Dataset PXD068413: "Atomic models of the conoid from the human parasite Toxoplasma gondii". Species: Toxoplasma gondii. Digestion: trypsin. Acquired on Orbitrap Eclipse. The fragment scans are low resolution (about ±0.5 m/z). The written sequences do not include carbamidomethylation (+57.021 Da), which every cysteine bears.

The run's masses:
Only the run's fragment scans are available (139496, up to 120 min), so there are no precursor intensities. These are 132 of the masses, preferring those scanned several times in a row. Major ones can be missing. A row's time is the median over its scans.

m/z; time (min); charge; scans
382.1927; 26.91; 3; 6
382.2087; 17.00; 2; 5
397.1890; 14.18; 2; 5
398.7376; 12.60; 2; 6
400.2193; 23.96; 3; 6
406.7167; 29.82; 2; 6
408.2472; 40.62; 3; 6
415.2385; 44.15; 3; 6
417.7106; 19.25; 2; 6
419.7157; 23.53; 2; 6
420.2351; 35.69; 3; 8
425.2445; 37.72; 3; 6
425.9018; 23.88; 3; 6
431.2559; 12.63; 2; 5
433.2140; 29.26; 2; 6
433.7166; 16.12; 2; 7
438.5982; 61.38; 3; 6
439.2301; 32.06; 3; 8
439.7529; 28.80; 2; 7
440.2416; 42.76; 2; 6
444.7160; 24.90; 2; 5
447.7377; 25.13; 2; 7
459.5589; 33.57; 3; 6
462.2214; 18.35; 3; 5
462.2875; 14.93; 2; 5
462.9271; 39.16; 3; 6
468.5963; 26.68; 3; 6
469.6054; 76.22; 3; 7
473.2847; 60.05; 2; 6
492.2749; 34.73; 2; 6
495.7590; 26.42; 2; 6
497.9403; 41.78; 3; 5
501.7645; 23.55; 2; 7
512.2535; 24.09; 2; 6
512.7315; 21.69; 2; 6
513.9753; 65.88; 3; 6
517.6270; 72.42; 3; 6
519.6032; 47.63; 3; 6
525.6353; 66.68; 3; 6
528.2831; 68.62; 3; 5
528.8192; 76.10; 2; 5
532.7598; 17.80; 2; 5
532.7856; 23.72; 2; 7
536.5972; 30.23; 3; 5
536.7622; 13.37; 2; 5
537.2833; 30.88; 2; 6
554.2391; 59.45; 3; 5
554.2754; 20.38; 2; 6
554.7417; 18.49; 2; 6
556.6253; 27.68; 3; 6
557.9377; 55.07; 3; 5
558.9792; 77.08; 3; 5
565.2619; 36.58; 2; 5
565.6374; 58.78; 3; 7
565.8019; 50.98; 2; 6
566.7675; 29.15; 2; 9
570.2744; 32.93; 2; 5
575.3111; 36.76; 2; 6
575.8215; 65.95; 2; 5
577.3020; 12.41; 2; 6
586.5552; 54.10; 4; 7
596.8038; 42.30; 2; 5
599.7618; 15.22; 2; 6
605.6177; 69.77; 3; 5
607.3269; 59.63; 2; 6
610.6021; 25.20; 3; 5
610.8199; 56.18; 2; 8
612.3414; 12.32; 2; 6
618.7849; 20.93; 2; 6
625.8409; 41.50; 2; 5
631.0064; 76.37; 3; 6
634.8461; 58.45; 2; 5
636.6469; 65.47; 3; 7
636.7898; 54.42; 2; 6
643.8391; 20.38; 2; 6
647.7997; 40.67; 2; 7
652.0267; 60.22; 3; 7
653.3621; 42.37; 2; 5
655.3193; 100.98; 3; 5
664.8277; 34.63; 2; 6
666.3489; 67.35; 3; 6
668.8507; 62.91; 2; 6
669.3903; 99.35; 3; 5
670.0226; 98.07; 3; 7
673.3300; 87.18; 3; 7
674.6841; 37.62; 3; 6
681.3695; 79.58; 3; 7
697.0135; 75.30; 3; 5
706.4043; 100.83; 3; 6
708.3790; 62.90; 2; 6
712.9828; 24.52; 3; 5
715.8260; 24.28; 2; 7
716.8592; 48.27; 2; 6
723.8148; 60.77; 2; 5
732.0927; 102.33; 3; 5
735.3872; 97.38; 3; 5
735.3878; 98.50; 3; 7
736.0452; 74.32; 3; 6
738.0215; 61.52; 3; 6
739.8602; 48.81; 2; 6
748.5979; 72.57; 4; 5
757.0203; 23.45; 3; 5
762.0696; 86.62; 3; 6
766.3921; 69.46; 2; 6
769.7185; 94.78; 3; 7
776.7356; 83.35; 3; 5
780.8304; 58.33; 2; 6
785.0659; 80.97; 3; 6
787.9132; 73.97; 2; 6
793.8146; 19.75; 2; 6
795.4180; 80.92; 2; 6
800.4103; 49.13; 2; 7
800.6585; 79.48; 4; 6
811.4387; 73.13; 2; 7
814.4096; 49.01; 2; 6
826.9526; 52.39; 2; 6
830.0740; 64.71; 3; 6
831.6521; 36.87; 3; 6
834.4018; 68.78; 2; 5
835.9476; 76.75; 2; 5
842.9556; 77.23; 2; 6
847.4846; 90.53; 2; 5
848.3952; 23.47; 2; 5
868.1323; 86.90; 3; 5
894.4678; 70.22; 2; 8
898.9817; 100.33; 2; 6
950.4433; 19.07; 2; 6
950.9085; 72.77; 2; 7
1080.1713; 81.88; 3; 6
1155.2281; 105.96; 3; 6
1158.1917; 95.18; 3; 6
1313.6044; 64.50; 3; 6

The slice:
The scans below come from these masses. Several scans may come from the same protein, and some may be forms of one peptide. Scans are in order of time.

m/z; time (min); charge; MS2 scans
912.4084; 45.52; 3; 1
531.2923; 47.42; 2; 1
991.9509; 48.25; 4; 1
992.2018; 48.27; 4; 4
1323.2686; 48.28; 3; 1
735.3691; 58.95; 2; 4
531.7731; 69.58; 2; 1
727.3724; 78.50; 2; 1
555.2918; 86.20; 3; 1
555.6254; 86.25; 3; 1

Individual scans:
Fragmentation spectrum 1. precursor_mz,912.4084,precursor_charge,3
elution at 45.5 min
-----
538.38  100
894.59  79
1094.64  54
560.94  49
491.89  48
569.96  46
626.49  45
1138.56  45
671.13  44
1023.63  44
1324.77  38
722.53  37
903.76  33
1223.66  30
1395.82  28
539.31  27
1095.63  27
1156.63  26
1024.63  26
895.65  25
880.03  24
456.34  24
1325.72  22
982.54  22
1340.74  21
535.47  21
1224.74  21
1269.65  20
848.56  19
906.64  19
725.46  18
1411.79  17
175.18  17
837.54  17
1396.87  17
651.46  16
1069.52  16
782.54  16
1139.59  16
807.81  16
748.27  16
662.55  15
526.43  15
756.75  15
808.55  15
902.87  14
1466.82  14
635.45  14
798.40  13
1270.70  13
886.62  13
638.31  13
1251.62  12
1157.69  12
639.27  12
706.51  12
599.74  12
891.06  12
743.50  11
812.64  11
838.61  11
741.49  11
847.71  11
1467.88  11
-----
Assignment: HGAGEADSGEASSLAATEAEGDALPHER
Chance of being right: 99%
Could also be: none close
Protein: Uncharacterized protein (TGME49_269450, S8GIQ0)
Peaks accounted for: 175.18 = y1+; 538.38 = y4+; 651.46 = y5+; 722.53 = y6+; 837.54 = y7+; 894.59 = y8+; 1023.63 = y9+; 1094.64 = y10+; 1223.66 = y11+; 1324.77 = y12+; 1395.82 = y13+; 1466.82 = y14+; 638.31 = b7+; 725.46 = b8+; 456.34 = b10++; 982.54 = b11+; 491.89 = b11++; 1069.52 = b12+; 535.47 = b12++; 1156.63 = b13+; 1269.65 = b14+; 635.45 = b14++; 1340.74 = b15+; 671.13 = b15++; 1411.79 = b16+; 706.51 = b16++; 1138.56 = b13-H2O+; 1251.62 = b14-H2O+; 626.49 = b14-H2O++; 812.64 = b18-H2O++; 906.64 = parent-H2O+++; 539.31 = y4+ iso1; 838.61 = y7+ iso1; 895.65 = y8+ iso1; 1024.63 = y9+ iso1; 1095.63 = y10+ iso1; 1139.59 = b13-H2O+ iso1; 1157.69 = b13+ iso1; 1224.74 = y11+ iso1; 1270.70 = b14+ iso1; 1325.72 = y12+ iso1; 1396.87 = y13+ iso1; 1467.88 = y14+ iso1

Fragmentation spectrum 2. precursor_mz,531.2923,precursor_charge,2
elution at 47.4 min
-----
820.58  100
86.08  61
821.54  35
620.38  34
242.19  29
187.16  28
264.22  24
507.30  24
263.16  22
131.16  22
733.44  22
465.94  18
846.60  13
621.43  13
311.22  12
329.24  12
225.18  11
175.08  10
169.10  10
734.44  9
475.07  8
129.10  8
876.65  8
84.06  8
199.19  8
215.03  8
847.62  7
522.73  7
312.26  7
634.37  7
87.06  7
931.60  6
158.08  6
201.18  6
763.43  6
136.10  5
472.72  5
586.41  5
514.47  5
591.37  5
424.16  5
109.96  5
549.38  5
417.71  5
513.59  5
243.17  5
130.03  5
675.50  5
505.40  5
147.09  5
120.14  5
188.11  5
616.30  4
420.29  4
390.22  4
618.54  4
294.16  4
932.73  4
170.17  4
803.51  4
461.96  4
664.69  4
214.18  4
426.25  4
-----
Assignment: LQSILSNMR
Chance of being right: 99%
Could also be: none close
Protein: Signal peptidase complex subunit 2 (TGRH88_073860, A0A7J6K512)
Peaks accounted for: 175.08 = y1+; 420.29 = y3+; 507.30 = y4+; 620.38 = y5+; 733.44 = y6+; 820.58 = y7+; 475.07 = y8++; 242.19 = b2+; 329.24 = b3+; 158.08 = y1-NH3+; 803.51 = y7-NH3+; 931.60 = y8-NH3+; 465.94 = y8-H2O++; 225.18 = b2-NH3+; 311.22 = b3-H2O+; 214.18 = a2+; 621.43 = y5+ iso1; 734.44 = y6+ iso1; 821.54 = y7+ iso1; 932.73 = y8-NH3+ iso1

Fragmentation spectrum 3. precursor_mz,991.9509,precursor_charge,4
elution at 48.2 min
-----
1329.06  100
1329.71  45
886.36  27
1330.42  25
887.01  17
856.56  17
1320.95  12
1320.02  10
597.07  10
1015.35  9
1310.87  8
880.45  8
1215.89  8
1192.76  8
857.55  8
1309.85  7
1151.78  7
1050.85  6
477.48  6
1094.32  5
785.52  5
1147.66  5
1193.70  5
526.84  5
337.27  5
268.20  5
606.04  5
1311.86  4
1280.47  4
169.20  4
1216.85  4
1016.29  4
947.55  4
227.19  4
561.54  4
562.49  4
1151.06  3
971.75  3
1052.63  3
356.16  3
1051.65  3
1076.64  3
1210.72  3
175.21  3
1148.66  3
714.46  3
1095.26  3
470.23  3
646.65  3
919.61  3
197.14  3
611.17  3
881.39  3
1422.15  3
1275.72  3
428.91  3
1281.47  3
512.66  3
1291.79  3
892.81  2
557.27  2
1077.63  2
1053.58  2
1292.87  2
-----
Assignment: GKEEQAAAAPVASVPEENSASSATDEYQAEEEEEQKR
Chance of being right: 99%
Could also be: none close
Protein: Signal peptidase complex subunit 2 (TGRH88_073860, A0A7J6K512)
Peaks accounted for: 175.21 = y1+; 947.55 = y7+; 1076.64 = y8+; 1147.66 = y9+; 1275.72 = y10+; 1015.35 = y17++; 1050.85 = y18++; 1094.32 = y19++; 1151.06 = y20++; 1215.89 = y21++; 886.36 = y23+++; 714.46 = b7+; 785.52 = b8+; 856.56 = b9+; 428.91 = b9++; 477.48 = b10++; 1052.63 = b11+; 1210.72 = b13+; 606.04 = b13++; 1309.85 = b14+; 169.20 = b2-NH3+; 1192.76 = b13-H2O+; 597.07 = b13-H2O++; 1291.79 = b14-H2O+; 1320.02 = y23-H2O++ or y23-NH3++; 857.55 = b9+ iso1; 1053.58 = b11+ iso1; 1077.63 = y8+ iso1; 1148.66 = y9+ iso1; 1292.87 = b14-H2O+ iso1

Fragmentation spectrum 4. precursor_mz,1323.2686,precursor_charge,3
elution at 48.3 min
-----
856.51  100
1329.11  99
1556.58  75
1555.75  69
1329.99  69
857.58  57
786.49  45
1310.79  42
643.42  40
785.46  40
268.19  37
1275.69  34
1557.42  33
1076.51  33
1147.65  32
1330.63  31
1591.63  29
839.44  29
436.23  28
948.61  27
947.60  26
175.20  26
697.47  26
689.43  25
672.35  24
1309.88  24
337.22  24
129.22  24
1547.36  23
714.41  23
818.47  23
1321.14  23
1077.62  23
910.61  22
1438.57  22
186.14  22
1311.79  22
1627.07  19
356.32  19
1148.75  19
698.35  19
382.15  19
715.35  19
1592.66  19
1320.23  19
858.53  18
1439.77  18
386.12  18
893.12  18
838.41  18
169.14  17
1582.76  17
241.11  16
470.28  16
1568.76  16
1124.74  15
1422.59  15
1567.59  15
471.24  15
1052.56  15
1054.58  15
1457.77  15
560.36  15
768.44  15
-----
Assignment: GKEEQAAAAPVASVPEEN[Deamidated]SASSATDEYQAEEEEEQKR isolated at M+2
Chance of being right: 75%
Could also be: GKEEQAAAAPVASVPEENSASSATDEYQAEEEEEQKR isolated at M+3, probability 10%; GKEEQAAAAPVASVPEENSASSATDEYQ[Deamidated]AEEEEEQKR isolated at M+2, probability 5%
A deamidated peptide is hard to tell from a heavier isotope of the unmodified one.
Protein: Signal peptidase complex subunit 2 (TGRH88_073860, A0A7J6K512)
Fragments explained for the leading candidate: 175.20 = y1+; 560.36 = y4+; 689.43 = y5+; 818.47 = y6+; 947.60 = y7+; 1076.51 = y8+; 1147.65 = y9+; 1275.69 = y10+; 1329.11 = y23++; 1422.59 = y25++; 948.61 = y25+++; 1457.77 = y26++; 1555.75 = y28++; 1591.63 = y29++; 1627.07 = y30++; 186.14 = b2+; 643.42 = b6+; 714.41 = b7+; 785.46 = b8+; 856.51 = b9+; 1052.56 = b11+; 1309.88 = b14+; 672.35 = y5-NH3+; 1320.23 = y23-H2O++; 169.14 = b2-NH3+; 697.47 = b7-NH3+; 838.41 = b9-H2O+; 839.44 = b9-NH3+; 768.44 = b8-NH3+ or b16++; 857.58 = b9+ iso1; 1077.62 = y8+ iso1; 1148.75 = y9+ iso1

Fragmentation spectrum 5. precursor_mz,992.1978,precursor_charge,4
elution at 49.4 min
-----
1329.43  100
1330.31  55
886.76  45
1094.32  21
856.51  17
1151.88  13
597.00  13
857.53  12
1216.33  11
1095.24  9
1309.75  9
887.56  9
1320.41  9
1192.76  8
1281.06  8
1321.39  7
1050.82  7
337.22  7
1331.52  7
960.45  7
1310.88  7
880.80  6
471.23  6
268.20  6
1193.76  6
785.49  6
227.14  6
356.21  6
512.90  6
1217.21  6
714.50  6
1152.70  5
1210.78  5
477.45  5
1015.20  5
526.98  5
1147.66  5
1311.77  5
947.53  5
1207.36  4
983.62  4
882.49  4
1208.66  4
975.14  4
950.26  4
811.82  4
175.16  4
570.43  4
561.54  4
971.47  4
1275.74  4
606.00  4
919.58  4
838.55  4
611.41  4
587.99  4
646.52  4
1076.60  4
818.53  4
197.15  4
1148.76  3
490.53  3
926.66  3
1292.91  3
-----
Against scan 3, this peptide measures about 0.99 Da heavier. Shared peaks include scan 3's y1+, y7+, y8+, y9+, y10+, y19++, y21++ and y23+++.
Assignment: GKEEQAAAAPVASVPEEN[Deamidated]SASSATDEYQAEEEEEQKR
Chance of being right: 70%
Could also be: GKEEQAAAAPVASVPEENSASSATDEYQ[Deamidated]AEEEEEQKR, probability 5%; something else, probability 25%
The doubt is over which residue is modified.
Protein: Signal peptidase complex subunit 2 (TGRH88_073860, A0A7J6K512), if the peptide is right
Fragments explained for the leading candidate: 175.16 = y1+; 818.53 = y6+; 947.53 = y7+; 1076.60 = y8+; 1147.66 = y9+; 1275.74 = y10+; 1094.32 = y19++; 1151.88 = y20++; 1216.33 = y21++; 1329.43 = y23++; 886.76 = y23+++; 714.50 = b7+; 785.49 = b8+; 856.51 = b9+; 1210.78 = b13+; 1309.75 = b14+; 597.00 = b13-H2O++; 1320.41 = y23-H2O++ or y23-NH3++; 857.53 = b9+ iso1; 1148.76 = y9+ iso1; 1310.88 = b14+ iso1

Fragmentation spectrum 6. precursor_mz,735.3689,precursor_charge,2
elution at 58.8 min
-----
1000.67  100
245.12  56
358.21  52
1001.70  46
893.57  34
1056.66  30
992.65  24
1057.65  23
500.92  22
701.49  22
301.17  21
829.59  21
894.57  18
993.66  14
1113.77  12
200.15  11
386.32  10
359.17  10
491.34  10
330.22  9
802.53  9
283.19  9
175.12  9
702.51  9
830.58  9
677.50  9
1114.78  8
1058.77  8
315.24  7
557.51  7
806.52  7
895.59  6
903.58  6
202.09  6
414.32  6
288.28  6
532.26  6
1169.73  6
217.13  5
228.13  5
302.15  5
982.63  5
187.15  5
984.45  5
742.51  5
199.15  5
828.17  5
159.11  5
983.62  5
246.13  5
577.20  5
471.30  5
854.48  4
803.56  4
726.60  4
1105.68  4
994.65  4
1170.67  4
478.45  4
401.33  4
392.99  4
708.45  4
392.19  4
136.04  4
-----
Assignment: VSNLYSEM[Oxidation]ELLR
Chance of being right: 99%
Could also be: none close
Protein: Signal peptidase complex subunit 2 (TGRH88_073860, A0A7J6K512)
Peaks accounted for: 175.12 = y1+; 288.28 = y2+; 401.33 = y3+; 677.50 = y5+; 806.52 = y6+; 893.57 = y7+; 1056.66 = y8+; 1169.73 = y9+; 187.15 = b2+; 301.17 = b3+; 414.32 = b4+; 283.19 = b3-H2O+; 159.11 = a2+; 386.32 = a4+; 726.60 = parent-H2O++; 136.04 = Y immonium; 894.57 = y7+ iso1; 1057.65 = y8+ iso1; 1170.67 = y9+ iso1

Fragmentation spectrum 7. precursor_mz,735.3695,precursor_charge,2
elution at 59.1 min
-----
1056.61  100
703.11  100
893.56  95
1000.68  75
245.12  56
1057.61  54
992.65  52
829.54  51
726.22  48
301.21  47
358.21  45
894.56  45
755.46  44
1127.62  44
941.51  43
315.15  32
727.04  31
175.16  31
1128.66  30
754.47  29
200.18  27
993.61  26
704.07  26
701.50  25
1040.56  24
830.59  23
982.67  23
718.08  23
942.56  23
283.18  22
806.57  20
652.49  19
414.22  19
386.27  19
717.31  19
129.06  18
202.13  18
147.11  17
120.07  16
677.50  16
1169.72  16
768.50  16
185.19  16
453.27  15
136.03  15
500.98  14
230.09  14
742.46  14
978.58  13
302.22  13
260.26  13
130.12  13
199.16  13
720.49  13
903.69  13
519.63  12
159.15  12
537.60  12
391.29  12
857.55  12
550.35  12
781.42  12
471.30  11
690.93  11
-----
Same precursor as scan 6 and at about the same time. Shared peaks include scan 6's b3+, b4+, y1+, y5+, y6+, y7+, y8+ and y9+.
Assignment: VSNLYSEM[Oxidation]ELLR
Chance of being right: 99%
Could also be: none close
Protein: Signal peptidase complex subunit 2 (TGRH88_073860, A0A7J6K512)
Peaks accounted for: 175.16 = y1+; 677.50 = y5+; 806.57 = y6+; 893.56 = y7+; 1056.61 = y8+; 1169.72 = y9+; 301.21 = b3+; 414.22 = b4+; 283.18 = b3-H2O+; 159.15 = a2+; 386.27 = a4+; 726.22 = parent-H2O++; 136.03 = Y immonium; 894.56 = y7+ iso1; 1057.61 = y8+ iso1

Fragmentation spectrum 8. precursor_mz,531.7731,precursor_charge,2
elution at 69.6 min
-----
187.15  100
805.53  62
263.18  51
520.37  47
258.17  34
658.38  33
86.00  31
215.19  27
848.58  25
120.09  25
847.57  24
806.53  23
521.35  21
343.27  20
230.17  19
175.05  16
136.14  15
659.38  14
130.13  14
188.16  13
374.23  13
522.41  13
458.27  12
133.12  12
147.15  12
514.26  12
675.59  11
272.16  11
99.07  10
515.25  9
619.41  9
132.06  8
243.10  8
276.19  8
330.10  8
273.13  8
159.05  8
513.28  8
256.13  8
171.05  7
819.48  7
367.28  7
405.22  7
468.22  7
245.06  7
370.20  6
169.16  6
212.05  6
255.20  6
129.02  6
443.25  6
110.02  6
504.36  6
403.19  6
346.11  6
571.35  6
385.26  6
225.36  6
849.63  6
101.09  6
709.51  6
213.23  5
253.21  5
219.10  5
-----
Assignment: AWFSLDAPR
Chance of being right: 95%
Could also be: none close
Protein: Uncharacterized protein (TGME49_269450, S8GIQ0)
Peaks accounted for: 175.05 = y1+; 272.16 = y2+; 343.27 = y3+; 458.27 = y4+; 571.35 = y5+; 658.38 = y6+; 805.53 = y7+; 258.17 = b2+; 405.22 = b3+; 255.20 = y2-NH3+; 230.17 = a2+; 86.00 = L/I immonium; 120.09 = F immonium; 159.05 = W immonium; 659.38 = y6+ iso1; 806.53 = y7+ iso1

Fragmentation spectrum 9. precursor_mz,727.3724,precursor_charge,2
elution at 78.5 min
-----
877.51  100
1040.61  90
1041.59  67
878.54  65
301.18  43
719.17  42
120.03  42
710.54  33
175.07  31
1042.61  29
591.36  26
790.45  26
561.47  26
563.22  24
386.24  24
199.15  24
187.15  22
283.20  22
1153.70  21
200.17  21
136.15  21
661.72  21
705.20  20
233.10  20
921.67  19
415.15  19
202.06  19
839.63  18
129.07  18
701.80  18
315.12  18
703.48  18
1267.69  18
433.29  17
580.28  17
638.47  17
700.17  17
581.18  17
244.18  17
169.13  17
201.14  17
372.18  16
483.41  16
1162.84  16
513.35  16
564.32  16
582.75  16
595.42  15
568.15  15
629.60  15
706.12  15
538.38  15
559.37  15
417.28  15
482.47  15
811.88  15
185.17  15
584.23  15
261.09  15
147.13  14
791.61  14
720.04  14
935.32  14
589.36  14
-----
Against scan 6, this peptide measures about 15.99 Da lighter. Recurring here: scan 6's b2+, b3+ and y1+. Moved by the same mass: scan 6's y6+ to 790.45, y7+ to 877.51, y8+ to 1040.61, y9+ to 1153.70.
Assignment: VSNLYSEMELLR
Chance of being right: 99%
Could also be: none close
Protein: Signal peptidase complex subunit 2 (TGRH88_073860, A0A7J6K512)
Peaks accounted for: 175.07 = y1+; 790.45 = y6+; 877.51 = y7+; 1040.61 = y8+; 1153.70 = y9+; 1267.69 = y10+; 187.15 = b2+; 301.18 = b3+; 513.35 = y4-NH3+; 169.13 = b2-H2O+; 283.20 = b3-H2O+; 559.37 = b5-H2O+; 386.24 = a4+; 136.15 = Y immonium; 791.61 = y6+ iso1; 878.54 = y7+ iso1; 1041.59 = y8+ iso1

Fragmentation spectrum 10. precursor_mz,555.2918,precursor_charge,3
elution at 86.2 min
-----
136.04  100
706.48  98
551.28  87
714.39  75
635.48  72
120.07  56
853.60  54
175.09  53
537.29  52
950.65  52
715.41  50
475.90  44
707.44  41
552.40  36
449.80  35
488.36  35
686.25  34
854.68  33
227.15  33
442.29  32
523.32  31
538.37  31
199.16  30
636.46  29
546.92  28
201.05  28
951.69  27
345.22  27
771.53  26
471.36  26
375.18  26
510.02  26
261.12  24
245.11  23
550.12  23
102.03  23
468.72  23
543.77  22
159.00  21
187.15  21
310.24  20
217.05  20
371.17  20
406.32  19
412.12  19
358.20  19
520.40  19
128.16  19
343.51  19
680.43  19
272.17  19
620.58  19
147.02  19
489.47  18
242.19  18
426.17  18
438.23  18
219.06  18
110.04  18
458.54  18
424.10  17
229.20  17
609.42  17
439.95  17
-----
Assignment: HGIENYPFAFLSLR
Chance of being right: 99%
Could also be: none close
Protein: Uncharacterized protein (TGME49_269450, S8GIQ0)
Peaks accounted for: 175.09 = y1+; 375.18 = y3+; 488.36 = y4+; 635.48 = y5+; 706.48 = y6+; 853.60 = y7+; 950.65 = y8+; 475.90 = y8++; 551.28 = b5+; 714.39 = b6+; 406.32 = b7++; 110.04 = H immonium; 120.07 = F immonium; 136.04 = Y immonium; 552.40 = b5+ iso1; 636.46 = y5+ iso1; 707.44 = y6+ iso1; 854.68 = y7+ iso1; 951.69 = y8+ iso1

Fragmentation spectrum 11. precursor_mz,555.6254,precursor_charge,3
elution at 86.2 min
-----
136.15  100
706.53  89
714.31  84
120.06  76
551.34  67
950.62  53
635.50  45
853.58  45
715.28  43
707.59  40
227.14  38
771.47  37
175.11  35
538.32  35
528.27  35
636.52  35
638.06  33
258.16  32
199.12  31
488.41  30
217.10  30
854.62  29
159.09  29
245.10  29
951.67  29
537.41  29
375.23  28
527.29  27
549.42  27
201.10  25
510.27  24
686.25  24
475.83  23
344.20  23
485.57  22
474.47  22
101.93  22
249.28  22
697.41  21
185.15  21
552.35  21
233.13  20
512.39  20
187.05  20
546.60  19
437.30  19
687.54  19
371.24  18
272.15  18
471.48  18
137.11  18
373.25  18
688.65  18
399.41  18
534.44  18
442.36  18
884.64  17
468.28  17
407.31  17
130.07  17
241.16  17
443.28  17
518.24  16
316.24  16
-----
Assignment: HGIENYPFAFLSLR isolated at M+1
Chance of being right: 99%
Could also be: none close
Protein: Uncharacterized protein (TGME49_269450, S8GIQ0)
Peaks accounted for: 175.11 = y1+; 375.23 = y3+; 488.41 = y4+; 635.50 = y5+; 706.53 = y6+; 853.58 = y7+; 950.62 = y8+; 475.83 = y8++; 437.30 = b4+; 551.34 = b5+; 714.31 = b6+; 697.41 = b6-NH3+; 120.06 = F immonium; 136.15 = Y immonium; 552.35 = b5+ iso1; 707.59 = y6+ iso1; 715.28 = b6+ iso1; 854.62 = y7+ iso1; 951.67 = y8+ iso1

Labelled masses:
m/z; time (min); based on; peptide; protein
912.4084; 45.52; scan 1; HGAGEADSGEASSLAATEAEGDALPHER; Uncharacterized protein (S8GIQ0)
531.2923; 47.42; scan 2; LQSILSNMR; Signal peptidase complex subunit 2 (A0A7J6K512)
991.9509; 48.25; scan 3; GKEEQAAAAPVASVPEENSASSATDEYQAEEEEEQKR; Signal peptidase complex subunit 2 (A0A7J6K512)
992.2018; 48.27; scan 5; GKEEQAAAAPVASVPEEN[Deamidated]SASSATDEYQAEEEEEQKR (uncertain); Signal peptidase complex subunit 2 (A0A7J6K512), if the peptide is right
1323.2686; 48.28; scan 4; GKEEQAAAAPVASVPEEN[Deamidated]SASSATDEYQAEEEEEQKR isolated at M+2 (uncertain); Signal peptidase complex subunit 2 (A0A7J6K512)
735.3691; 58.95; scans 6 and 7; VSNLYSEM[Oxidation]ELLR; Signal peptidase complex subunit 2 (A0A7J6K512)
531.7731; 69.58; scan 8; AWFSLDAPR; Uncharacterized protein (S8GIQ0)
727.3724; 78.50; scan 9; VSNLYSEMELLR; Signal peptidase complex subunit 2 (A0A7J6K512)
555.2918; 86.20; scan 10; HGIENYPFAFLSLR; Uncharacterized protein (S8GIQ0)
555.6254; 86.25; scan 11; HGIENYPFAFLSLR isolated at M+1; Uncharacterized protein (S8GIQ0)

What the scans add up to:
- Scans 1, 8, 10 and 11: 3 peptides of Uncharacterized protein (TGME49_269450, S8GIQ0). These scans cover residues 2-10, 69-82 and 223-250 of its 350 residues.
- Scans 2, 3, 4, 6, 7 and 9: 3 peptides of Signal peptidase complex subunit 2 (TGRH88_073860, A0A7J6K512). These scans cover residues 75-120 and 122-133 of its 298 residues. Scan 5 may belong here too.